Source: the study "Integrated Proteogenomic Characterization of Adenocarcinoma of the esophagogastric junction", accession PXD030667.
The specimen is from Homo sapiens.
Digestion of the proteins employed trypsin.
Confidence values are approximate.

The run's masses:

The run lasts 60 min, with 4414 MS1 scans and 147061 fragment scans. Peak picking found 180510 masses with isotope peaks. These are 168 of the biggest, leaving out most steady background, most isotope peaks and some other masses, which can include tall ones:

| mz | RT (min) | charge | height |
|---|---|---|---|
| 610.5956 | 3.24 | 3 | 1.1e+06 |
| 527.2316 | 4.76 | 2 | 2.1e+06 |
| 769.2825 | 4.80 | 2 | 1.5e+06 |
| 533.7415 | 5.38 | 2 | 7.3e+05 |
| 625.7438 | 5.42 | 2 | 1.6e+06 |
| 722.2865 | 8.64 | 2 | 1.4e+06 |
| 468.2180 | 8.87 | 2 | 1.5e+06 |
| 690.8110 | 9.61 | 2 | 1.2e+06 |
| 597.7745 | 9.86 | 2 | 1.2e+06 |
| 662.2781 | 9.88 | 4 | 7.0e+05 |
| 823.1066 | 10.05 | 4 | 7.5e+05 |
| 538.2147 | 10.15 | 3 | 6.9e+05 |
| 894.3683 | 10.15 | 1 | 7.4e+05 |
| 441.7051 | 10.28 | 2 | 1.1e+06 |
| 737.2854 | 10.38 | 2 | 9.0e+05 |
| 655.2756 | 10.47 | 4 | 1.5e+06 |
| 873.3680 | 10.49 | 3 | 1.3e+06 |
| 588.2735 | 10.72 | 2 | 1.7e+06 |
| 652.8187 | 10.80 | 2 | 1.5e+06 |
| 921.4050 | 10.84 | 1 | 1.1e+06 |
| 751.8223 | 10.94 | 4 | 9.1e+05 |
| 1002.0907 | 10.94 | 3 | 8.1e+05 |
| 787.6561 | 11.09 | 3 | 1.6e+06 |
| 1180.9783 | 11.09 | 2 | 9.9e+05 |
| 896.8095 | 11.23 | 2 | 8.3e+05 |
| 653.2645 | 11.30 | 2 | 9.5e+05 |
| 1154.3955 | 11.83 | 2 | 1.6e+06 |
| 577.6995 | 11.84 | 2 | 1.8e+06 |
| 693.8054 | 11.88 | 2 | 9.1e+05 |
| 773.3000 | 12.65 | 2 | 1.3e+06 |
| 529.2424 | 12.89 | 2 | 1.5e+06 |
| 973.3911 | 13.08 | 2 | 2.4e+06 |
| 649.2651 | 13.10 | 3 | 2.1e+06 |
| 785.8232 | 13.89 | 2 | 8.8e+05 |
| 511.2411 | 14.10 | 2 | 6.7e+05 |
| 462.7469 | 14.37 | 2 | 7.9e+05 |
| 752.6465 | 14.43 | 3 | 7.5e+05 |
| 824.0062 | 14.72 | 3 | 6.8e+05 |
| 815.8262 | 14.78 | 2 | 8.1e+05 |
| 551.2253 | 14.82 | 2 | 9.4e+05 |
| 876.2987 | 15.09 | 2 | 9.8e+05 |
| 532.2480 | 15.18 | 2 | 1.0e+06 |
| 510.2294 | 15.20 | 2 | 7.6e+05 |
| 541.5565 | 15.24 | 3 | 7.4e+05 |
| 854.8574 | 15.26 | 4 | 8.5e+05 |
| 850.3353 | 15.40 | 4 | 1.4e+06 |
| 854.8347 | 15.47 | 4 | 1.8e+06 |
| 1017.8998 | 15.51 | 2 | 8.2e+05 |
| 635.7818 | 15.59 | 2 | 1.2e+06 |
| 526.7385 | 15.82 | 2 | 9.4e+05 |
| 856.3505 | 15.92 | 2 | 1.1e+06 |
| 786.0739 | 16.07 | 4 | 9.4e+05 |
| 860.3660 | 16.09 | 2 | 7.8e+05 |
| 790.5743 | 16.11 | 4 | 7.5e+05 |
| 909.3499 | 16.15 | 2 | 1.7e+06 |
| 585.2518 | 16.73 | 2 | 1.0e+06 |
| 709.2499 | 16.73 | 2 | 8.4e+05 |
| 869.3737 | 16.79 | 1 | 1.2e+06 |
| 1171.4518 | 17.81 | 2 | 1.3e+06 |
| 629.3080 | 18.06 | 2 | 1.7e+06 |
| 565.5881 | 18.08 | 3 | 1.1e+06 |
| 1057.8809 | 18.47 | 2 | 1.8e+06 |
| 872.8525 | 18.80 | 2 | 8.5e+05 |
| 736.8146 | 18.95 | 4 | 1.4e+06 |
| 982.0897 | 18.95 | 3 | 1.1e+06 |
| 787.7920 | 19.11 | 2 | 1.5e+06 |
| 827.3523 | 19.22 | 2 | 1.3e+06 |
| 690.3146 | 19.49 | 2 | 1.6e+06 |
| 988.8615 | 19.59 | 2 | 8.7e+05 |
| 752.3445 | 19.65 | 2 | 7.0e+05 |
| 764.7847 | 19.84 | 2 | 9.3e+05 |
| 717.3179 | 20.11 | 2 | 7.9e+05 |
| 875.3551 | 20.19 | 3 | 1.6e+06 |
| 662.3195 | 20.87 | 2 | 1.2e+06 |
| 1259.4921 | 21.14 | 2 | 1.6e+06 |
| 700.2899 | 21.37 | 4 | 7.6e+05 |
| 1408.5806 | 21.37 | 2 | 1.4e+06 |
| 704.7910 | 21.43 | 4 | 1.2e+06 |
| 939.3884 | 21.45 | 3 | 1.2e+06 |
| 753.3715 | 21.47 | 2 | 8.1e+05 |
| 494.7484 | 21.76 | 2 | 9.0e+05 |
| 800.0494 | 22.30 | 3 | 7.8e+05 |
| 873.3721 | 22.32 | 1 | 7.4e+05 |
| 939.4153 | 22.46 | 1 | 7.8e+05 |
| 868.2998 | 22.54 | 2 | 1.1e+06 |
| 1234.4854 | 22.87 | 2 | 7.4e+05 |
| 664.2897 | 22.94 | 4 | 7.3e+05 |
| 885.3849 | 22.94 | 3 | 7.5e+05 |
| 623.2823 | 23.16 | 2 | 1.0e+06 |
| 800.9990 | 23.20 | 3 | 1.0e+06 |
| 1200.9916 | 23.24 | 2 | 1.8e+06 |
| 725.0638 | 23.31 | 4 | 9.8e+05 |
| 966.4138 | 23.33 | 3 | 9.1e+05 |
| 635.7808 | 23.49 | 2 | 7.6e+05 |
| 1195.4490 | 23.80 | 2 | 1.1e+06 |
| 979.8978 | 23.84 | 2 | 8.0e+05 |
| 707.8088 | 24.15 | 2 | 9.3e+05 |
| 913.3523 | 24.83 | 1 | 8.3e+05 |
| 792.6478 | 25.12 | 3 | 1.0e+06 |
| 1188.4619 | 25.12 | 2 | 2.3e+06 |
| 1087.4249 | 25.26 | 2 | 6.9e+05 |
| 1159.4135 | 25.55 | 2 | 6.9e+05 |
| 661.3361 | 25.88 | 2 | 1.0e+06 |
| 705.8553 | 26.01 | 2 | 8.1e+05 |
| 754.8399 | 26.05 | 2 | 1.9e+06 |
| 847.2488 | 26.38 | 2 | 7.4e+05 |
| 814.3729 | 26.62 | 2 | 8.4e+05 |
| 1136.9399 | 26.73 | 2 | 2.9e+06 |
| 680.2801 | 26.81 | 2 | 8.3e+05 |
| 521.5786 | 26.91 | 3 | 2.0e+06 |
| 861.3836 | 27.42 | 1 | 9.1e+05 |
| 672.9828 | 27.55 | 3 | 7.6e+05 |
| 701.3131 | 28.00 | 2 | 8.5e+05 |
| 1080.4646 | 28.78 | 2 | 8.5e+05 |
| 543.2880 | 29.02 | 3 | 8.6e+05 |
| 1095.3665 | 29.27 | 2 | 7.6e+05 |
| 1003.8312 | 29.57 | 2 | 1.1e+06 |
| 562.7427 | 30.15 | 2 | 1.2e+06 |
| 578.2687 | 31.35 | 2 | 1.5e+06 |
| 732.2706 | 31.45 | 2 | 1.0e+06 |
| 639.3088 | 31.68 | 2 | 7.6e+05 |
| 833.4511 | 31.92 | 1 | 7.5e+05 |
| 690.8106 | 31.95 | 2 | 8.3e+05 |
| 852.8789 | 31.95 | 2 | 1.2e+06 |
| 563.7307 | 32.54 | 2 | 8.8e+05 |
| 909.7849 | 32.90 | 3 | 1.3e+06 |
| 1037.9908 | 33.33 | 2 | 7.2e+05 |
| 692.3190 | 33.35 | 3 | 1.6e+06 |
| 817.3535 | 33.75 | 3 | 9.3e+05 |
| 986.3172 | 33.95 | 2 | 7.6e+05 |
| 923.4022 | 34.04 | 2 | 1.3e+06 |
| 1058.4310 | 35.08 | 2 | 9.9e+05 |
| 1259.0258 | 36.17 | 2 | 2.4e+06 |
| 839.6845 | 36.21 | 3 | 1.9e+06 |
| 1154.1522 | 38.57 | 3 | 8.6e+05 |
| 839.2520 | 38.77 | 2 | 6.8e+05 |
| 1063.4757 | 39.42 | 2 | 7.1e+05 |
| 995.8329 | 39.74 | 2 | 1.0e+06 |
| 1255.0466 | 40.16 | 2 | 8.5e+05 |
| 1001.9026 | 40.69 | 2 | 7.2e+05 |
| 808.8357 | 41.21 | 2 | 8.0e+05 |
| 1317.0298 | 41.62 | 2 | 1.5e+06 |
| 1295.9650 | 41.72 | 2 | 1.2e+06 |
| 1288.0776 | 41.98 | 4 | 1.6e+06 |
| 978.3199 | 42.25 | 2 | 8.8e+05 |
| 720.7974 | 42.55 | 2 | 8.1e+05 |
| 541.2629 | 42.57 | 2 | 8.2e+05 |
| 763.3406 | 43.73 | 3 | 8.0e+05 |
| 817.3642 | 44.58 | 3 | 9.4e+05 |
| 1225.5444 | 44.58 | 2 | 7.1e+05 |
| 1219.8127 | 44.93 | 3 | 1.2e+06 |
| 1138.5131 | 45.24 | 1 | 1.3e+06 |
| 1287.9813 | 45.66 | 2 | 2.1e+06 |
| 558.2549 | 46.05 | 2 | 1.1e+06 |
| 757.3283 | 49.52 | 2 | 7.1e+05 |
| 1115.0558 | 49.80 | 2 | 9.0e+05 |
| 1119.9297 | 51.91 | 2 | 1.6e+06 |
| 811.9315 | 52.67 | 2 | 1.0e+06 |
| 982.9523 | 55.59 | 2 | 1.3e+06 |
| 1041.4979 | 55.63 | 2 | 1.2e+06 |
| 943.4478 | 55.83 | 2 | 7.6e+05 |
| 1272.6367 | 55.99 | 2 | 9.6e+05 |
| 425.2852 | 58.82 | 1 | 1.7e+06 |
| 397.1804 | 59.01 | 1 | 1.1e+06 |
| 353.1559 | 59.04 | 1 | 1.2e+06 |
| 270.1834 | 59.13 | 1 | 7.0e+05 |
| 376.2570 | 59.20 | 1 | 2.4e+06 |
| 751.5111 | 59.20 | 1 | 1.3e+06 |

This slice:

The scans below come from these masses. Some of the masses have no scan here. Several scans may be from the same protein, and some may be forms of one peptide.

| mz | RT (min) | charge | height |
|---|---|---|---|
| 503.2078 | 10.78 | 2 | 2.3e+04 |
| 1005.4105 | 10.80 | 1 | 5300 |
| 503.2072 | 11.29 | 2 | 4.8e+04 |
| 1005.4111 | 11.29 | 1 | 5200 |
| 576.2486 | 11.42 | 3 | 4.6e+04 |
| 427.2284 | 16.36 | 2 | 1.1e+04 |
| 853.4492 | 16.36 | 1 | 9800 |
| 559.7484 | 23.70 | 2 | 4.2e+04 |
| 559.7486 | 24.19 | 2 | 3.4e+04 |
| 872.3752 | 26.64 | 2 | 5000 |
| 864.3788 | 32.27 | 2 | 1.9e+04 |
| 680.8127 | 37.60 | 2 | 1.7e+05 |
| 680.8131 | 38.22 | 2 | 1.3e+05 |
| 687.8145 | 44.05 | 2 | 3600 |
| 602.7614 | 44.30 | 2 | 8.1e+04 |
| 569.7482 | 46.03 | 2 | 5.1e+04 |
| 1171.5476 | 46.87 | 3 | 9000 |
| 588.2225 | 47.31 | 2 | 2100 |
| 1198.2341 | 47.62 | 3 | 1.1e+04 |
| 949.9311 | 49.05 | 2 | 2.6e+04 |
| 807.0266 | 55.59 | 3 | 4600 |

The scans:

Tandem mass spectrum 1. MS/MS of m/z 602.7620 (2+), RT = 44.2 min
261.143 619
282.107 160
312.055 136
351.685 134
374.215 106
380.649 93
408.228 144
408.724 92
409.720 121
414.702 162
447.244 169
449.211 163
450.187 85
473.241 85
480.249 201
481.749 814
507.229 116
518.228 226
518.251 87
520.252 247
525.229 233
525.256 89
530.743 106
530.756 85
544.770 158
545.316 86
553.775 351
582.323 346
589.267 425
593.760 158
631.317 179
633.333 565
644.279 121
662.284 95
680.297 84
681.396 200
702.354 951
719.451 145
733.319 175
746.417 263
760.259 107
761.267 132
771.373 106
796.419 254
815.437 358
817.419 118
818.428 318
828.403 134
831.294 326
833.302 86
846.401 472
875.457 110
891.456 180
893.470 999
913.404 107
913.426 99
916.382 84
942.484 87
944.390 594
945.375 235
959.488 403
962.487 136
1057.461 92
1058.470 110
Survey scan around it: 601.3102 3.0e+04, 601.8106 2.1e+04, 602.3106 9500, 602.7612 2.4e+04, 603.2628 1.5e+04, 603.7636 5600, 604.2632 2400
Plausible peptides:
1. GSS[+79.9663]PDVHALLE, 99%
Fragment matches: y(2) (261.143); y(5) (582.323); y(6) (681.396); y(7) (796.419); y(8) (893.470); y(8)(2+) (447.244); y(9)(2+) (530.743); b(3) (312.055); b(7) (760.259); b(8) (831.294); b(9) (944.390); b(10) (1057.461); y(8)-H2O (875.457); y(9)-H3PO4 (962.487); y(9)-H3PO4(2+) (481.749); y(10)-H3PO4(2+) (525.256); b(6)-H3PO4 (525.229); b(7)-H3PO4 (662.284); b(8)-H3PO4 (733.319); b(9)-H3PO4 (846.401); b(10)-H3PO4 (959.488); b(10)-H3PO4(2+) (480.249); precursor-H3PO4(2+) (553.775); precursor-H2O(2+) (593.760); internal PDVH (449.211); internal PDVHA (520.252); internal PDVHAL (633.333); b(10) isotope (1058.470)

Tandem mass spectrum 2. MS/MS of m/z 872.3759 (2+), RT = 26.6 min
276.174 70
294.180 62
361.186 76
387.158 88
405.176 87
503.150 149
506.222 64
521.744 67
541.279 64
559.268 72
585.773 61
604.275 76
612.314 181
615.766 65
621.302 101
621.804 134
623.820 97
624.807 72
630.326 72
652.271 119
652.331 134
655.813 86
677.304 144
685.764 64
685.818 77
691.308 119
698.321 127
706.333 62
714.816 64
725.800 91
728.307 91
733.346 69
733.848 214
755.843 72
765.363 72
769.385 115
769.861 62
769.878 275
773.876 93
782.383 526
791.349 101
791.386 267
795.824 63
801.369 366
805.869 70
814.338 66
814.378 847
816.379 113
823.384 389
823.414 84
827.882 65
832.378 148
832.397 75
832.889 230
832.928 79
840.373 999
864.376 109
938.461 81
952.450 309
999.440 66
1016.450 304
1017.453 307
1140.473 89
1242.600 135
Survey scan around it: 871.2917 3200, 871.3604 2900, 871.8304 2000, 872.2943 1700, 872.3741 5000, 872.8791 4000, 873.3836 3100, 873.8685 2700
Plausible peptides:
1. YATS[+79.9663]PKPNNSYM[+15.9949]FK, 98%
Fragment matches: y(2) (294.180); y(4) (604.275); y(5) (691.308); y(8) (1016.450); y(10)(2+) (621.302); b(4) (503.150); b(6) (728.307); b(10) (1140.473); b(11)(2+) (652.271); b(12)(2+) (725.800); y(8)-CH4SO (952.450); y(8)-NH3 (999.440); y(11)-H3PO4(2+) (655.813); y(12)-H3PO4(2+) (706.333); b(4)-H3PO4 (405.176); b(6)-H3PO4 (630.326); b(10)-H3PO4(2+) (521.744); precursor-H3PO4(2+) (823.384); precursor-CH4SO(2+) (840.373); y(10)(2+) isotope (621.804); y(8) isotope (1017.453)

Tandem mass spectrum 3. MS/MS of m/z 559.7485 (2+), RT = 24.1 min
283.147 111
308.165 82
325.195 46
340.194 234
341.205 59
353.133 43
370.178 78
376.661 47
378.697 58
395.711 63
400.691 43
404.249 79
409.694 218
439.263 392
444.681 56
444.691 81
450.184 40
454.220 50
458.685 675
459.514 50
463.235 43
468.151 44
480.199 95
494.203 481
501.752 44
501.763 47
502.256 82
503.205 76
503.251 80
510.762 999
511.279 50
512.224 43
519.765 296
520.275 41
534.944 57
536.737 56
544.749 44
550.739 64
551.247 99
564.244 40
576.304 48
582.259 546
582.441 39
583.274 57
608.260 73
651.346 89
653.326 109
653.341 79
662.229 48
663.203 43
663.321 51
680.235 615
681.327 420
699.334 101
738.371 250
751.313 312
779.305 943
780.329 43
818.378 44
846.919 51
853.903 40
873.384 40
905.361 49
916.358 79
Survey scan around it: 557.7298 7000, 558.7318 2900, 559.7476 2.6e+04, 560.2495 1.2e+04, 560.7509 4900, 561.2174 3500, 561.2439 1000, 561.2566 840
Plausible peptides:
1. RGS[+79.9663]SPDVHAL, 90%
2. RGSS[+79.9663]PDVHAL, 10%
The doubt is over which residue is modified.
Fragment matches, assuming the first: y(3) (340.194); y(4) (439.263); y(6) (651.346); y(7) (738.371); y(8) (905.361); b(4) (468.151); b(6) (680.235); b(7) (779.305); b(8) (916.358); b(8)(2+) (458.685); b(9)(2+) (494.203); b(3)-H3PO4 (283.147); b(4)-H3PO4 (370.178); b(6)-H3PO4 (582.259); b(6)-H2O (662.229); b(6)-NH3 (663.203); b(7)-H3PO4 (681.327); b(8)-H3PO4 (818.378); b(8)-H3PO4(2+) (409.694); a(3) (353.133); precursor-H3PO4(2+) (510.762); precursor-H2O(2+) (550.739)

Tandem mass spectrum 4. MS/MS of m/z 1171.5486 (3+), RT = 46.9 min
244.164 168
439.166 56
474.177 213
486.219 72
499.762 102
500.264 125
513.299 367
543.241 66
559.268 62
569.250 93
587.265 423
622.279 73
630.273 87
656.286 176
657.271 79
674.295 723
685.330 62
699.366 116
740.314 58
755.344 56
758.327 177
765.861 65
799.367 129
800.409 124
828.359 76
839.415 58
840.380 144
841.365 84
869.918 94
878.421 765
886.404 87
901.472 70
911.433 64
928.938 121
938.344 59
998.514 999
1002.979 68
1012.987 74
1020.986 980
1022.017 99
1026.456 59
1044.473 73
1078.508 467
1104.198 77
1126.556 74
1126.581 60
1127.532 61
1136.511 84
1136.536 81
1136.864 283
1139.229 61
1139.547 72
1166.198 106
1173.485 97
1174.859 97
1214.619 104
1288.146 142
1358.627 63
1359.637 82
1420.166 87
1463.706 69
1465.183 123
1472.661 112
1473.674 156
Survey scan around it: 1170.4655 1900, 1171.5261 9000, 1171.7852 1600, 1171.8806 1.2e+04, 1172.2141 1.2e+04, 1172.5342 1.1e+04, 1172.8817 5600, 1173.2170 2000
Plausible peptides:
1. SQEELSPS[+79.9663]PPLLNPSTPQSTESQPTTGEPATPK, 98%
Fragment matches: y(2) (244.164); y(5) (513.299); y(7) (699.366); y(8) (800.409); y(9) (901.472); y(10) (998.514); y(10)(2+) (499.762); y(11) (1126.581); y(15)(2+) (765.861); y(17)(2+) (878.421); y(18)(2+) (928.938); y(20)(2+) (1020.986); y(25)(2+) (1288.146); y(27)(2+) (1420.166); y(28)(2+) (1463.706); b(4) (474.177); b(5) (587.265); b(6) (674.295); b(8) (938.344); b(12) (1358.627); b(13) (1472.661); y(17)-NH3(2+) (869.918); b(5)-H2O (569.250); b(6)-H2O (656.286); b(6)-NH3 (657.271); b(8)-H3PO4 (840.380); a(5) (559.268); internal PTTGE (486.219); internal PQSTE (543.241); internal PQSTES (630.273); internal PS[+79.9663]PPLL (685.330); y(10)(2+) isotope (500.264); b(12) isotope (1359.637); b(13) isotope (1473.674)

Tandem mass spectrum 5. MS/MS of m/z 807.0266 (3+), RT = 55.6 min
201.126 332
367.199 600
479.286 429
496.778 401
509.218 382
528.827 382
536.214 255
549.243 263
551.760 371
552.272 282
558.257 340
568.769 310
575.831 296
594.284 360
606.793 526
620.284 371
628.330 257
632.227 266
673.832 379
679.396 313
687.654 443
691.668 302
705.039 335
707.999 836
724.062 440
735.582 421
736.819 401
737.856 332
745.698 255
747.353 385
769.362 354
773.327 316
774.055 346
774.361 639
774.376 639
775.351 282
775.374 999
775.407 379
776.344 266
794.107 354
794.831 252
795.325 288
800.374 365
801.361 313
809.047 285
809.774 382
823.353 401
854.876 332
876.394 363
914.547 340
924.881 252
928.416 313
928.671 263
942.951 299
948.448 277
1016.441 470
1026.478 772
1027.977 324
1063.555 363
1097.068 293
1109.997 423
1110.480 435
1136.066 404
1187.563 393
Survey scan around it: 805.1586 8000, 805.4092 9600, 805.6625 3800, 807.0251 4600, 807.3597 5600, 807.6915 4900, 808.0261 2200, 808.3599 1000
Plausible peptides:
1. SLS[+79.9663]PVFNHTM[+15.9949]VYDGFGPADLR, 75%
2. S[+79.9663]LSPVFNHTM[+15.9949]VYDGFGPADLR, 15%
The doubt is over which residue is modified.
Fragment matches, assuming the first: y(6) (628.330); y(7) (775.407); y(15)(2+) (854.876); y(16)(2+) (928.416); y(18)(2+) (1026.478); y(19)(2+) (1109.997); b(2) (201.126); b(12)(2+) (736.819); b(16)(2+) (924.881); b(4)-H3PO4 (367.199); precursor-H3PO4(3+) (774.376); precursor-NH3(3+) (801.361)

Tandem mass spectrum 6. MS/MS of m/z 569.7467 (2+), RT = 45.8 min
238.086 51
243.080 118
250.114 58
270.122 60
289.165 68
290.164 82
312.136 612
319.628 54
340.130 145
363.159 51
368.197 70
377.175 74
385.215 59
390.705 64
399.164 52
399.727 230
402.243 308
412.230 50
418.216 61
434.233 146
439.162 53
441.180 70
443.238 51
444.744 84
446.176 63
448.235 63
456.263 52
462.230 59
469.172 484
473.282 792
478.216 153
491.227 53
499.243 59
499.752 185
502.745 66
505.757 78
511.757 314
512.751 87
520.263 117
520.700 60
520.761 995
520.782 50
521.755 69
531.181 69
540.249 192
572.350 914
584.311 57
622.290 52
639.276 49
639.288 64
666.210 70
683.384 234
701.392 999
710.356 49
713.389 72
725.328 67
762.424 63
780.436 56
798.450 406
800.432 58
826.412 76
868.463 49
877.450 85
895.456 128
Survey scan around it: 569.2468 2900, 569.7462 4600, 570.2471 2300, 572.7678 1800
Plausible peptides:
1. [+42.0106]-MS[+79.9663]PEVALNR, 99%
Fragment matches: y(2) (289.165); y(3) (402.243); y(4) (473.282); y(5) (572.350); y(6) (701.392); y(7) (798.450); y(7)(2+) (399.727); b(5) (666.210); y(3)-NH3 (385.215); y(4)-NH3 (456.263); y(6)-H2O (683.384); y(7)-H2O (780.436); y(8)-H3PO4(2+) (434.233); b(2)-H3PO4 (243.080); b(3)-H3PO4 (340.130); b(4)-H3PO4 (469.172); b(6)-H3PO4 (639.276); precursor-H3PO4(2+) (520.761)

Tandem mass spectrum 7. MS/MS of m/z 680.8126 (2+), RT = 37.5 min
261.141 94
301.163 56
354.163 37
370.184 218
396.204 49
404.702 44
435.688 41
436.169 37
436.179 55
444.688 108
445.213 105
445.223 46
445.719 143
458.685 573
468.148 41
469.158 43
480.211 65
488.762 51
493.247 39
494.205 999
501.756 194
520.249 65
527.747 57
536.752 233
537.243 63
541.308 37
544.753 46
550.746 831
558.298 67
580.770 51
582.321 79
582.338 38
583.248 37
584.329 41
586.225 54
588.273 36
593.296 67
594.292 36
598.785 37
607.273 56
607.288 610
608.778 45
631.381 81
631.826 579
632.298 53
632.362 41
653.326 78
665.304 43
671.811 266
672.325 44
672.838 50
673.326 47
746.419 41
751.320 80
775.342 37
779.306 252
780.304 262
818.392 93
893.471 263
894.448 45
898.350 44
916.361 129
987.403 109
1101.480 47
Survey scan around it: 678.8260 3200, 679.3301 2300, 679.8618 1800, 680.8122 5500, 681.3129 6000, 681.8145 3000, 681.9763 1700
Compared with scan 1, the neutral mass is about 156.10 Da heavier. Shared peaks include that scan's y(2), y(5) and y(8). Shifted by that mass: scan 1's b(7) to 916.361 (b(8) here), b(8) to 987.403 (b(9) here).
Plausible peptides:
1. RGSS[+79.9663]PDVHALLE, 95%
Fragment matches: y(2) (261.141); y(5) (582.321); y(8) (893.471); b(3) (301.163); b(7) (779.306); b(8) (916.361); b(8)(2+) (458.685); b(9) (987.403); b(9)(2+) (494.205); b(10)(2+) (550.746); b(11)(2+) (607.288); b(4)-H3PO4 (370.184); b(8)-H3PO4 (818.392); b(8)-H2O (898.350); b(9)-H3PO4(2+) (445.213); b(10)-H3PO4(2+) (501.756); b(11)-H3PO4(2+) (558.298); precursor-H3PO4(2+) (631.826); precursor-H2O(2+) (671.811); internal PDVHA (520.249)

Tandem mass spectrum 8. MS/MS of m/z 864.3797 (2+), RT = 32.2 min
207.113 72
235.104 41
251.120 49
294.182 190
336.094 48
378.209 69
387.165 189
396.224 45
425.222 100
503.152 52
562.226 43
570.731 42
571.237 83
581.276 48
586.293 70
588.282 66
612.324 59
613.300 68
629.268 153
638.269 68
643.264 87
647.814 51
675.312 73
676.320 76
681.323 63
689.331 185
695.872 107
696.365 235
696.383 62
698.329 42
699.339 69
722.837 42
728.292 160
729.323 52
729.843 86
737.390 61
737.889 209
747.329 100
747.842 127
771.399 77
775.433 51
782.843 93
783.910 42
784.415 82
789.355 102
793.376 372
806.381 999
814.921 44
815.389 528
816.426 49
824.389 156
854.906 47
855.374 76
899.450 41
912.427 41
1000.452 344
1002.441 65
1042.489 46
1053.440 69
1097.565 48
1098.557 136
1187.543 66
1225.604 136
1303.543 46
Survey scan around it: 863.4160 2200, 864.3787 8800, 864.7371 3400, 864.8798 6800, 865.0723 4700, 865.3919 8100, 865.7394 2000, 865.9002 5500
Against scan 2, this peptide measures about 15.99 Da lighter. Shared peaks include scan 2's b(4), b(6) and y(2). Moved by the same mass, divided by the ion's charge: that scan's y(4) to 588.282, y(5) to 675.312, y(8) to 1000.452, y(10)(2+) to 613.300.
Plausible peptides:
1. YATS[+79.9663]PKPNNSYMFK, 98%
Fragment matches: y(2) (294.182); y(3) (425.222); y(4) (588.282); y(5) (675.312); y(6) (789.355); y(8) (1000.452); y(10) (1225.604); y(10)(2+) (613.300); y(12)(2+) (747.329); y(13)(2+) (782.843); b(2) (235.104); b(4) (503.152); b(6) (728.292); b(9) (1053.440); b(10)(2+) (570.731); b(11) (1303.543); y(11)-H3PO4(2+) (647.814); y(12)-H3PO4(2+) (698.329); b(10)-H3PO4 (1042.489); b(10)-NH3(2+) (562.226); b(11)-H2O(2+) (643.264); a(2) (207.113); precursor-H3PO4(2+) (815.389); precursor-H2O(2+) (855.374)

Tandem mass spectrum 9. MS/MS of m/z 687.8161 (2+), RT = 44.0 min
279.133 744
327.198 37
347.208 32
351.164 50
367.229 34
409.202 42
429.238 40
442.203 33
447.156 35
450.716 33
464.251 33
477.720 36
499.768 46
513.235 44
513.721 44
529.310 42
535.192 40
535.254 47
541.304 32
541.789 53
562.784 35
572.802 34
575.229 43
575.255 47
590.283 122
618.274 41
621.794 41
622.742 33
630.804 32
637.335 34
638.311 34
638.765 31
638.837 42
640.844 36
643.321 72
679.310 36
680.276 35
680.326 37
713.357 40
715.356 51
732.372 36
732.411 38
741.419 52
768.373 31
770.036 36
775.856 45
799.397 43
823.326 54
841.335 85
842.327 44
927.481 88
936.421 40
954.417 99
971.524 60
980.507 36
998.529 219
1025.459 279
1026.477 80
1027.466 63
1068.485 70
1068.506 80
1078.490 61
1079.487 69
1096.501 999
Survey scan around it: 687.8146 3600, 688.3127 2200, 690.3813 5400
Plausible peptides:
1. RTSS[+79.9663]LDTLAAPY, 25%
2. RTS[+79.9663]SLDTLAAPY, 20%
3. RTSSLDT[+79.9663]LAAPY, 5%
4. RT[+79.9663]SSLDTLAAPY, 5%
The doubt is over which residue is modified.
Fragment matches, assuming the first: y(2) (279.133); b(7) (841.335); b(8) (954.417); b(8)(2+) (477.720); b(9) (1025.459); b(9)(2+) (513.235); b(10) (1096.501); b(7)-H2O (823.326); b(8)-H2O (936.421); b(9)-H3PO4 (927.481); b(9)-H3PO4(2+) (464.251); b(10)-H3PO4 (998.529); b(10)-H2O (1078.490); b(10)-NH3 (1079.487); b(10)-H3PO4(2+) (499.768); a(10) (1068.506); precursor-H3PO4(2+) (638.837); precursor-NH3(2+) (679.310)

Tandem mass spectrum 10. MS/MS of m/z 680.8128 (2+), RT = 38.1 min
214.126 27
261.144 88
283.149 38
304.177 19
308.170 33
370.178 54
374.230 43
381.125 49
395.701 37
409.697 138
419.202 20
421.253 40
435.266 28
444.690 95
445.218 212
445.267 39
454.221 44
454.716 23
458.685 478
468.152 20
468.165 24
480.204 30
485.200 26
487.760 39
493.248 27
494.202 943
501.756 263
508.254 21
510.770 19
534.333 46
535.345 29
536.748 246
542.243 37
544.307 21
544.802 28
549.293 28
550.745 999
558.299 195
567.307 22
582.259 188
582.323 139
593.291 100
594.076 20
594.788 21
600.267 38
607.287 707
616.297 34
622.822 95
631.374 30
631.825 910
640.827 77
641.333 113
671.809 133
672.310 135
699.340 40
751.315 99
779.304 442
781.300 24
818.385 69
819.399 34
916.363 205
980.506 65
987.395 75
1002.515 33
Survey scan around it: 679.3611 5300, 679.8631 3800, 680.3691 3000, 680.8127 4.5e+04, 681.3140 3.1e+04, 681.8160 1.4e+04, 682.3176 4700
Same precursor as scan 7. A modification may sit on another residue here, which would move the fragments between the two sites. The peaks in common include scan 7's b(8), b(8)(2+), b(9), b(9)(2+), b(10)(2+), b(11)(2+), y(2) and y(5).
Plausible peptides:
1. RGS[+79.9663]SPDVHALLE, 95%
Fragment matches: y(2) (261.144); y(3) (374.230); y(4) (445.267); y(5) (582.323); y(9) (980.506); b(2) (214.126); b(3) (381.125); b(4) (468.165); b(7) (779.304); b(8) (916.363); b(8)(2+) (458.685); b(9) (987.395); b(9)(2+) (494.202); b(10)(2+) (550.745); b(11)(2+) (607.287); b(3)-H3PO4 (283.149); b(4)-H3PO4 (370.178); b(6)-H3PO4 (582.259); b(8)-H3PO4 (818.385); b(8)-H3PO4(2+) (409.697); b(9)-H3PO4(2+) (445.218); b(9)-H2O(2+) (485.200); b(10)-H3PO4 (1002.515); b(10)-H3PO4(2+) (501.756); b(10)-NH3(2+) (542.243); b(11)-H3PO4(2+) (558.299); a(7) (751.315); precursor-H3PO4(2+) (631.825); precursor-H2O(2+) (671.809); precursor-NH3(2+) (672.310); internal VHA (308.170); internal VHAL (421.253); internal HALL (435.266)

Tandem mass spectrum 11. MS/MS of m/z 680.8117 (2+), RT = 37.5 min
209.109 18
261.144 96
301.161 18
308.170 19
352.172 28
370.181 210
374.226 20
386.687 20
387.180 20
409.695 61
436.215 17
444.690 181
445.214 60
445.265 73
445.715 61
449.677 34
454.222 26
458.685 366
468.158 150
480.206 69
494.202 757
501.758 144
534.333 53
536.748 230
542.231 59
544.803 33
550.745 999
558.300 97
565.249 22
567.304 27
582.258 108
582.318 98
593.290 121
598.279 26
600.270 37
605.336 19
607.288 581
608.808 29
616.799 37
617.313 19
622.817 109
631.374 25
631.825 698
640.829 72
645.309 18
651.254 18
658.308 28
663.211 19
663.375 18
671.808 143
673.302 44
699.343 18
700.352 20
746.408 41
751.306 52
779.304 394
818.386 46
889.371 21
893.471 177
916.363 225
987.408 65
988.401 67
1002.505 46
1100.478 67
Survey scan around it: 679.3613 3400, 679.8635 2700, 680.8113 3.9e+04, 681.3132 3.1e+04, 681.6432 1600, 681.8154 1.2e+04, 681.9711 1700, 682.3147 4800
The same precursor as scan 7 and at about the same time. Recurring here: scan 7's b(8)(2+), b(9), b(9)(2+), b(10)(2+), b(11)(2+), y(2), y(5) and y(8).
Plausible peptides:
1. RGSS[+79.9663]PDVHALLE, 98%
Fragment matches: y(2) (261.144); y(3) (374.226); y(4) (445.265); y(5) (582.318); y(8) (893.471); b(3) (301.161); b(4) (468.158); b(7) (779.304); b(8) (916.363); b(8)(2+) (458.685); b(9) (987.408); b(9)(2+) (494.202); b(10) (1100.478); b(10)(2+) (550.745); b(11)(2+) (607.288); y(6)-H2O (663.375); y(10)-H2O(2+) (565.249); b(4)-H3PO4 (370.181); b(6)-H3PO4 (582.258); b(6)-NH3 (663.211); b(8)-H3PO4 (818.386); b(8)-H3PO4(2+) (409.695); b(8)-H2O(2+) (449.677); b(9)-H3PO4(2+) (445.214); b(10)-H3PO4 (1002.505); b(10)-H3PO4(2+) (501.758); b(10)-NH3(2+) (542.231); b(11)-H3PO4(2+) (558.300); b(11)-H2O(2+) (598.279); a(7) (751.306); precursor-H3PO4(2+) (631.825); precursor-H2O(2+) (671.808); internal VHA (308.170); b(9)-H3PO4(2+) isotope (445.715)

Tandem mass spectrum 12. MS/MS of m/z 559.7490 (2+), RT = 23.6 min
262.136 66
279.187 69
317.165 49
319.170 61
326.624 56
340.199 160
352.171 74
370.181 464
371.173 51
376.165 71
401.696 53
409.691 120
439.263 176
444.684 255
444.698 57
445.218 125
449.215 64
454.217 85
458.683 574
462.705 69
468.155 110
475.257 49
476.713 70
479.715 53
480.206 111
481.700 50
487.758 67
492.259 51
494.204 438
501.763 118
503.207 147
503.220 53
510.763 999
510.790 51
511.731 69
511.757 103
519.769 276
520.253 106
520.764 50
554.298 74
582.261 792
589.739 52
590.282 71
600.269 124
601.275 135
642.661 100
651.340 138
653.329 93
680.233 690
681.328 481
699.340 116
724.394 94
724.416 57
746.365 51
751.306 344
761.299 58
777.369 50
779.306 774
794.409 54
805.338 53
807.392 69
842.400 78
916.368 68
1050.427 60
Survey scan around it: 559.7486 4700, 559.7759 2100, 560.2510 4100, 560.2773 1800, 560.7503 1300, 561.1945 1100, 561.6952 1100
Same precursor as scan 3. A modification may sit on another residue here, which would move the fragments between the two sites. Recurring here: scan 3's b(6), b(7), b(8), b(8)(2+), b(9)(2+), y(3), y(4) and y(6).
Plausible peptides:
1. RGSS[+79.9663]PDVHAL, 80%
2. RGS[+79.9663]SPDVHAL, 20%
The doubt is over which residue is modified.
Fragment matches, assuming the first: y(3) (340.199); y(4) (439.263); y(5) (554.298); y(6) (651.340); y(9)(2+) (481.700); b(4) (468.155); b(6) (680.233); b(7) (779.306); b(8) (916.368); b(8)(2+) (458.683); b(9)(2+) (494.204); y(8)-H3PO4 (807.392); b(4)-H3PO4 (370.181); b(6)-H3PO4 (582.261); b(7)-H3PO4 (681.328); b(7)-H2O (761.299); b(8)-H3PO4(2+) (409.691); b(9)-H3PO4(2+) (445.218); a(7) (751.306); precursor-H3PO4(2+) (510.763); internal PDVH (449.215)

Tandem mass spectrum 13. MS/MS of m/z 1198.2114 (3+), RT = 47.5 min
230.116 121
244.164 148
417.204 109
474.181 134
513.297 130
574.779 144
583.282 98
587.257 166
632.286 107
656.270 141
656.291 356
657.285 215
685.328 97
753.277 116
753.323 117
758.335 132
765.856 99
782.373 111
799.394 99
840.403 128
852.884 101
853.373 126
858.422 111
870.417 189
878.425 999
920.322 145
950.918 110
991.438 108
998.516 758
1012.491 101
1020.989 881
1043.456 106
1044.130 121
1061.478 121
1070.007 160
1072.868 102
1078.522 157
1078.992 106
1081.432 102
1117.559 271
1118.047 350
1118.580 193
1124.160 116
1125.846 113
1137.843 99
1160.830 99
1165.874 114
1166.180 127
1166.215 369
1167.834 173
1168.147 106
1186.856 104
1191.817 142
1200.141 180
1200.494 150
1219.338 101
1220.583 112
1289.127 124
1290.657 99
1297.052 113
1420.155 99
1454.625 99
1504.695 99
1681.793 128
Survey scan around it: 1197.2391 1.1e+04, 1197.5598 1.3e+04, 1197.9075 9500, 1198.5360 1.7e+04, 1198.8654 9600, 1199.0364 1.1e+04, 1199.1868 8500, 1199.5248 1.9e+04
Compared with scan 4, this peptide measures about 79.99 Da heavier. The peaks in common include scan 4's b(5), y(2), y(5), y(10), y(15)(2+), y(17)(2+), y(20)(2+) and y(27)(2+).
Plausible peptides:
1. SQEELS[+79.9663]PS[+79.9663]PPLLNPSTPQSTESQPTTGEPATPK, 85%
Fragment matches: y(2) (244.164); y(5) (513.297); y(10) (998.516); y(15)(2+) (765.856); y(17)(2+) (878.425); y(20)(2+) (1020.989); y(27)(2+) (1420.155); b(4) (474.181); b(5) (587.257); y(20)-NH3(2+) (1012.491); b(6)-H3PO4 (656.291); b(7)-H3PO4 (753.323); b(8)-H3PO4 (920.322); b(13)-H3PO4 (1454.625); internal PS[+79.9663]PPLL (685.328)

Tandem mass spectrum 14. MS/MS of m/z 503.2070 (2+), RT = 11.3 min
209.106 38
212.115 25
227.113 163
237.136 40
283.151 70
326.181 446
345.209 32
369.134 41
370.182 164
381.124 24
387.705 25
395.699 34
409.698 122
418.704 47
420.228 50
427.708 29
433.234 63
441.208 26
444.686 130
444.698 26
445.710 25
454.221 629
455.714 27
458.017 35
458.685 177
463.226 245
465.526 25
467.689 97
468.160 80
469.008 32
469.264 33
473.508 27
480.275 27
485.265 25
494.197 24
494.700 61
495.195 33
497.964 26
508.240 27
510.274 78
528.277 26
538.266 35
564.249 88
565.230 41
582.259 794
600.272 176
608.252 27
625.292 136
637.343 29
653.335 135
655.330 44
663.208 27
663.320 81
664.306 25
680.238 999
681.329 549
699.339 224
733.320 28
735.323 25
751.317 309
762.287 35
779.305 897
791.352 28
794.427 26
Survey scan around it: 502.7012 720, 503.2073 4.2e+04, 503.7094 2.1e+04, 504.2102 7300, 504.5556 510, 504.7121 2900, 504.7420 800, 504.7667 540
Relative to scan 3, this peptide measures about 113.08 Da lighter. Recurring here: that scan's b(4), b(6), b(7) and b(8)(2+). Shifted by that mass: scan 3's y(3) to 227.113 (y(2) here), y(4) to 326.181 (y(3) here), y(6) to 538.266 (y(5) here), y(7) to 625.292 (y(6) here).
Plausible peptides:
1. RGS[+79.9663]SPDVHA, 95%
Fragment matches: y(2) (227.113); y(3) (326.181); y(4) (441.208); y(5) (538.266); y(6) (625.292); b(3) (381.124); b(4) (468.160); b(6) (680.238); b(7) (779.305); b(8)(2+) (458.685); b(3)-H3PO4 (283.151); b(4)-H3PO4 (370.182); b(6)-H3PO4 (582.259); b(6)-NH3 (663.208); b(7)-H3PO4 (681.329); b(8)-H3PO4(2+) (409.698); precursor-H3PO4(2+) (454.221); precursor-NH3(2+) (494.700)

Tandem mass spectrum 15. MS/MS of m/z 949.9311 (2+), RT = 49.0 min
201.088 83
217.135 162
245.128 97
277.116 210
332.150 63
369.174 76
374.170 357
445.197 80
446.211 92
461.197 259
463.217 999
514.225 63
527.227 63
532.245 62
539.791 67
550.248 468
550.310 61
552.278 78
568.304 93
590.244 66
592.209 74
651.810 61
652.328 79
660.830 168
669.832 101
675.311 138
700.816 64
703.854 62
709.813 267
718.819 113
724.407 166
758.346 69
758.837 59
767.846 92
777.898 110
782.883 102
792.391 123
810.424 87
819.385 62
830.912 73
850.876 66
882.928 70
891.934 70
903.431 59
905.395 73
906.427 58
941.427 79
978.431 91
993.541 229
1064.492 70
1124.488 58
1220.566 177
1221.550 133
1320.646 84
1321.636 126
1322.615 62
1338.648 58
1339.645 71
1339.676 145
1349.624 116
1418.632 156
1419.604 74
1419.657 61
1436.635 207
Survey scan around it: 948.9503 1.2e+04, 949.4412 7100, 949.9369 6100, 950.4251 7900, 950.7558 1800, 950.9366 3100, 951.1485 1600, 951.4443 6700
Plausible peptides:
1. AQTGPLRSS[+79.9663]LEESPFEA, 55%
2. AQTGPLRS[+79.9663]SLEESPFEA, 40%
The doubt is over which residue is modified.
Fragment matches, assuming the first: y(4) (463.217); y(5) (550.248); b(6) (568.304); b(7) (724.407); b(9) (978.431); b(11) (1220.566); b(12) (1349.624); b(12)(2+) (675.311); b(13) (1436.635); b(13)(2+) (718.819); b(16)(2+) (905.395); y(2)-H2O (201.088); y(5)-H2O (532.245); b(10)-H3PO4 (993.541); b(13)-H3PO4 (1338.648); b(13)-H2O (1418.632); b(13)-NH3 (1419.604); b(13)-H3PO4(2+) (669.832); b(13)-H2O(2+) (709.813); b(14)-H2O(2+) (758.346); b(14)-NH3(2+) (758.837); precursor-NH3(2+) (941.427); internal PF-CO (217.135); internal PF (245.128); internal FE (277.116); internal PFE (374.170); b(13)-H3PO4 isotope (1339.645)

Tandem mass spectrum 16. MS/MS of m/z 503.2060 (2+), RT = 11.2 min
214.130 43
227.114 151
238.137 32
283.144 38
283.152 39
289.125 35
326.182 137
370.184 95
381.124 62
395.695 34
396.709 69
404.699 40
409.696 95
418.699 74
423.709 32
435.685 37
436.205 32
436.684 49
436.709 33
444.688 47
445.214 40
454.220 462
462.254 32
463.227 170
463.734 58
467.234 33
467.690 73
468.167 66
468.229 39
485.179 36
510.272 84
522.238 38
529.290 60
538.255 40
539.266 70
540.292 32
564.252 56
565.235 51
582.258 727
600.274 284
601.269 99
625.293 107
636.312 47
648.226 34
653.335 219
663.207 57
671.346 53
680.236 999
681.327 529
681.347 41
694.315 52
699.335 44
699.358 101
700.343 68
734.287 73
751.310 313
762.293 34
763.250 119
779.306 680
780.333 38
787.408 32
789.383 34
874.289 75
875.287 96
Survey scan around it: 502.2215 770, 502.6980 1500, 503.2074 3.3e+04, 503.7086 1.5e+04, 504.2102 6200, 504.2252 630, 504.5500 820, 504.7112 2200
Same precursor as scan 14 and at about the same time. Recurring here: that scan's b(3), b(4), b(6), b(7), y(2), y(3), y(5) and y(6).
Plausible peptides:
1. RGS[+79.9663]SPDVHA, 95%
2. RGSS[+79.9663]PDVHA, 5%
The doubt is over which residue is modified.
Fragment matches, assuming the first: y(2) (227.114); y(3) (326.182); y(5) (538.255); y(6) (625.293); b(2) (214.130); b(3) (381.124); b(4) (468.167); b(6) (680.236); b(7) (779.306); y(7)-H3PO4 (694.315); b(3)-H3PO4 (283.152); b(4)-H3PO4 (370.184); b(5)-H3PO4 (467.234); b(6)-H3PO4 (582.258); b(6)-NH3 (663.207); b(7)-H3PO4 (681.327); b(7)-NH3 (762.293); b(8)-H3PO4(2+) (409.696); a(7) (751.310); precursor-H3PO4(2+) (454.220)

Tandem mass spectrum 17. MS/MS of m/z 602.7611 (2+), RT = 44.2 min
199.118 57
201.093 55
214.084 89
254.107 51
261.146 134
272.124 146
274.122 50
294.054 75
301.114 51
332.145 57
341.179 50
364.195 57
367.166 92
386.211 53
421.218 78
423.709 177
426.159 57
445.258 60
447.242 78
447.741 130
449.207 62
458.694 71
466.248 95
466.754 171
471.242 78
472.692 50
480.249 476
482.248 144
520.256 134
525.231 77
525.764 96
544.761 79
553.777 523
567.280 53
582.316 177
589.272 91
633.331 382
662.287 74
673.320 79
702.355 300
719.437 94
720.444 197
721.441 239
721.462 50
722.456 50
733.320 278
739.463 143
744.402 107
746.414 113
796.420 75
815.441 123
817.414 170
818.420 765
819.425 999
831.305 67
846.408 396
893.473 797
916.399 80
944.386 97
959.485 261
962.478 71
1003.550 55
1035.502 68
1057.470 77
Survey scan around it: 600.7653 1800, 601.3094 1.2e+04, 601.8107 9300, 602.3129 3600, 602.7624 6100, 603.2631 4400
The same precursor as scan 1 and at about the same time. Shared peaks include scan 1's b(8), b(9), b(10), y(2), y(5), y(7), y(8) and y(8)(2+).
Plausible peptides:
1. GSS[+79.9663]PDVHALLE, 70%
2. GS[+79.9663]SPDVHALLE, 30%
The doubt is over which residue is modified.
Fragment matches, assuming the first: y(2) (261.146); y(4) (445.258); y(5) (582.316); y(7) (796.420); y(8) (893.473); y(8)(2+) (447.242); b(8) (831.305); b(9) (944.386); b(9)(2+) (472.692); b(10) (1057.470); y(9)-H3PO4 (962.478); b(3)-H3PO4 (214.084); b(5)-H3PO4 (426.159); b(6)-H3PO4 (525.231); b(7)-H3PO4 (662.287); b(8)-H3PO4 (733.320); b(8)-H3PO4(2+) (367.166); b(9)-H3PO4 (846.408); b(9)-H3PO4(2+) (423.709); b(10)-H3PO4 (959.485); b(10)-H3PO4(2+) (480.249); precursor-H3PO4(2+) (553.777); internal PDVHAL (633.331)

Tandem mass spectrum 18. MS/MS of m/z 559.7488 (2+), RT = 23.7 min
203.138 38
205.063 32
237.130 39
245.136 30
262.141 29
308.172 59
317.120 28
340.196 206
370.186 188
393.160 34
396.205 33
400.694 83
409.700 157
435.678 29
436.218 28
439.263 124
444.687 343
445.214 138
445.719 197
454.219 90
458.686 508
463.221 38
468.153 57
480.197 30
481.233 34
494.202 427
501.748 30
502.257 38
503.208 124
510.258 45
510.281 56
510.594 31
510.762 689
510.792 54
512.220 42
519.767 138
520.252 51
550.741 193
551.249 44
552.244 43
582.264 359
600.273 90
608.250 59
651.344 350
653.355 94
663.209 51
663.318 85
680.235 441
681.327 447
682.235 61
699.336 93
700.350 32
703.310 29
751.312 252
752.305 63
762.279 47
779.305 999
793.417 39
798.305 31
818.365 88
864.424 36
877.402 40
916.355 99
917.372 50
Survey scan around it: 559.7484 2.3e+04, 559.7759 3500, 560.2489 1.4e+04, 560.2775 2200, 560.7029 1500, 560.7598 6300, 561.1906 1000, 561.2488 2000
The same precursor as scan 3 and at about the same time. A modification may sit on another residue here, which would move the fragments between the two sites. Recurring here: that scan's b(6), b(7), b(8), b(8)(2+), b(9)(2+), y(3), y(4) and y(6).
Plausible peptides:
1. RGSS[+79.9663]PDVHAL, 85%
2. RGS[+79.9663]SPDVHAL, 15%
The doubt is over which residue is modified.
Fragment matches, assuming the first: y(2) (203.138); y(3) (340.196); y(4) (439.263); y(6) (651.344); b(4) (468.153); b(6) (680.235); b(7) (779.305); b(8) (916.355); b(8)(2+) (458.686); b(9)(2+) (494.202); y(9)-H3PO4 (864.424); b(4)-H3PO4 (370.186); b(6)-H3PO4 (582.264); b(6)-NH3 (663.209); b(7)-H3PO4 (681.327); b(7)-NH3 (762.279); b(8)-H3PO4(2+) (409.700); b(9)-H3PO4(2+) (445.214); a(7) (751.312); precursor-H3PO4(2+) (510.762); precursor-H2O(2+) (550.741); internal VHA (308.172)

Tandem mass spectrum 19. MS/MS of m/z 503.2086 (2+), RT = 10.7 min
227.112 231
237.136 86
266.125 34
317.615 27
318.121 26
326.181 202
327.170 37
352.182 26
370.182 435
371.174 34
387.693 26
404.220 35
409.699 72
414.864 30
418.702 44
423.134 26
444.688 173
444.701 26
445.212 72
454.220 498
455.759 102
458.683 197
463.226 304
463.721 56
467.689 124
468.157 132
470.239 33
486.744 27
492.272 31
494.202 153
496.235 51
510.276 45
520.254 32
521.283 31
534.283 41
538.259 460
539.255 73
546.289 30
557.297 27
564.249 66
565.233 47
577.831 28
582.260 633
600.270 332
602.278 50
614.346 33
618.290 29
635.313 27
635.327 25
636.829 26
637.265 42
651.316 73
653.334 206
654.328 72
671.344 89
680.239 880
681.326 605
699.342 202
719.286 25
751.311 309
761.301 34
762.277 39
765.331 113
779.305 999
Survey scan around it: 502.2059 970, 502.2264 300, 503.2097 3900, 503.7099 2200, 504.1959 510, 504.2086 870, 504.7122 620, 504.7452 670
Same precursor as scan 14. A modification may sit on another residue here, which would move the fragments between the two sites. The peaks in common include scan 14's b(4), b(6), b(7), b(8)(2+), y(2), y(3) and y(5).
Plausible peptides:
1. RGSS[+79.9663]PDVHA, 85%
2. RGS[+79.9663]SPDVHA, 10%
The doubt is over which residue is modified.
Fragment matches, assuming the first: y(2) (227.112); y(3) (326.181); y(5) (538.259); b(4) (468.157); b(6) (680.239); b(7) (779.305); b(8)(2+) (458.683); b(4)-H3PO4 (370.182); b(6)-H3PO4 (582.260); b(7)-H3PO4 (681.326); b(7)-NH3 (762.277); b(8)-H3PO4(2+) (409.699); a(7) (751.311); precursor-H3PO4(2+) (454.220); precursor-H2O(2+) (494.202)

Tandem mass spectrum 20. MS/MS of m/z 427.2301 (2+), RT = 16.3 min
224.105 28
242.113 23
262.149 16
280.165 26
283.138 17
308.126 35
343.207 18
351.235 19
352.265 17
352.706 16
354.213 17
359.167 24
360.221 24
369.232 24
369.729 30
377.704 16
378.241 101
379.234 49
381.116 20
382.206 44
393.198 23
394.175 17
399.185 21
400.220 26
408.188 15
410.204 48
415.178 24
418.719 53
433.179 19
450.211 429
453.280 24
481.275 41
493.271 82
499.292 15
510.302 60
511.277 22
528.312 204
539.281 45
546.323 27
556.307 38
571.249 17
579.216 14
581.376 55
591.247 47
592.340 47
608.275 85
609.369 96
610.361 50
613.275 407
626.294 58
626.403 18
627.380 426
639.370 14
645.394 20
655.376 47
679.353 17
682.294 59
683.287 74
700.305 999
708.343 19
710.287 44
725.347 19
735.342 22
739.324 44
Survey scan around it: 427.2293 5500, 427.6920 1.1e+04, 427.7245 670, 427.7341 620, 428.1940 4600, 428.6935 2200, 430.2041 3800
Plausible peptides:
1. KVS[+79.9663]VNVK, 99%
Fragment matches: y(3) (360.221); y(5) (626.294); y(6) (725.347); b(5) (608.275); y(5)-H3PO4 (528.312); y(6)-H3PO4 (627.380); y(6)-NH3 (708.343); b(5)-H3PO4 (510.302); b(5)-NH3 (591.247); b(6)-H3PO4 (609.369); precursor-H3PO4(2+) (378.241); precursor-NH3(2+) (418.719); internal S[+79.9663]VN (381.116)

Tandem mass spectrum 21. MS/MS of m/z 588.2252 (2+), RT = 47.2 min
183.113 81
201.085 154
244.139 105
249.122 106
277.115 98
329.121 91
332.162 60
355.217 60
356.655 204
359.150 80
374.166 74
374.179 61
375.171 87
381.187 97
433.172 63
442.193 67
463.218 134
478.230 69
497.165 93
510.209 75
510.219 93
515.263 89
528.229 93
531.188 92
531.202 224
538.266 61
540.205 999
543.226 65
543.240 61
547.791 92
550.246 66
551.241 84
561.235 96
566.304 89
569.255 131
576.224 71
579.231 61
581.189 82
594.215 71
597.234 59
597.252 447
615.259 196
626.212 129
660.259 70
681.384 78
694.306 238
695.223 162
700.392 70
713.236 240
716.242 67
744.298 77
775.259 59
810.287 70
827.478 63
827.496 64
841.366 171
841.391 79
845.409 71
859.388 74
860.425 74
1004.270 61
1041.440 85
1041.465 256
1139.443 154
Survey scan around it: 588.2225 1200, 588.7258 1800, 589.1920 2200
Plausible peptides:
1. SS[+79.9663]LEESPFEA, 55%
2. S[+79.9663]SLEESPFEA, 45%
The doubt is over which residue is modified.
Fragment matches, assuming the first: y(4) (463.218); y(5) (550.246); b(4) (497.165); b(5) (626.212); b(6) (713.236); b(7) (810.287); y(2)-H2O (201.085); b(5)-H3PO4 (528.229); b(6)-H3PO4 (615.259); b(6)-H2O (695.223); b(8)-H3PO4 (859.388); precursor-H2O(2+) (579.231)

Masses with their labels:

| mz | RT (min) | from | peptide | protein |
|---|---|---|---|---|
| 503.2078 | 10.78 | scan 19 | RGSS[+79.9663]PDVHA (site uncertain) | CAVIN1 |
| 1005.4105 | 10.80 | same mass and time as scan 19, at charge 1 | RGSS[+79.9663]PDVHA (site uncertain) | CAVIN1 |
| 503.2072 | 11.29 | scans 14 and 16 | RGS[+79.9663]SPDVHA | CAVIN1 |
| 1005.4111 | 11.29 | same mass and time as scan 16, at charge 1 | RGS[+79.9663]SPDVHA (site uncertain) | CAVIN1 |
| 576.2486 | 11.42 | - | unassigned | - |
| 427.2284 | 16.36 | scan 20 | KVS[+79.9663]VNVK | CAVIN1 |
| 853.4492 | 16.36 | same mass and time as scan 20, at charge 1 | KVS[+79.9663]VNVK | CAVIN1 |
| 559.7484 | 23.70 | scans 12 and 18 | RGSS[+79.9663]PDVHAL (site uncertain) | CAVIN1 |
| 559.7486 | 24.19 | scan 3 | RGS[+79.9663]SPDVHAL (site uncertain) | CAVIN1 |
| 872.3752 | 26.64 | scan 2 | YATS[+79.9663]PKPNNSYM[+15.9949]FK | FAM117B |
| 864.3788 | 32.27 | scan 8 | YATS[+79.9663]PKPNNSYMFK | FAM117B |
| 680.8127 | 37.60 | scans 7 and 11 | RGSS[+79.9663]PDVHALLE | CAVIN1 |
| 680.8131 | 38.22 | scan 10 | RGS[+79.9663]SPDVHALLE | CAVIN1 |
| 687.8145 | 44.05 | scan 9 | RTSS[+79.9663]LDTLAAPY (only a guess) | FAM117B, if the peptide is right |
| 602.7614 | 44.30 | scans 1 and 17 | GSS[+79.9663]PDVHALLE | CAVIN1 |
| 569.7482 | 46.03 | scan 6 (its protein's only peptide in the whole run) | [+42.0106]-MS[+79.9663]PEVALNR | BABAM2 (rests on one peptide) |
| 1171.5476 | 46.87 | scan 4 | SQEELSPS[+79.9663]PPLLNPSTPQSTESQPTTGEPATPK | MSL3 |
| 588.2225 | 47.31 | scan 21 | SS[+79.9663]LEESPFEA (site uncertain) | MDP1 |
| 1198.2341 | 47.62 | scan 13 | SQEELS[+79.9663]PS[+79.9663]PPLLNPSTPQSTESQPTTGEPATPK | MSL3 |
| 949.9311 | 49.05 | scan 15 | AQTGPLRSS[+79.9663]LEESPFEA (site uncertain) | MDP1 |
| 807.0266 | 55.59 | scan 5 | SLS[+79.9663]PVFNHTM[+15.9949]VYDGFGPADLR (site uncertain) | SYTL1 |

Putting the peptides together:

- Scans 1, 3, 7, 10, 11, 12, 14, 16, 17, 18, 19 and 20: 5 peptides of Caveolae-associated protein 1 (CAVIN1, Q6NZI2). These scans cover residues 116-122 and 363-374 of its 390 residues.
- Scans 15 and 21: 2 peptides of Magnesium-dependent phosphatase 1 (MDP1, Q86V88). These scans cover residues 160-176 of its 176 residues.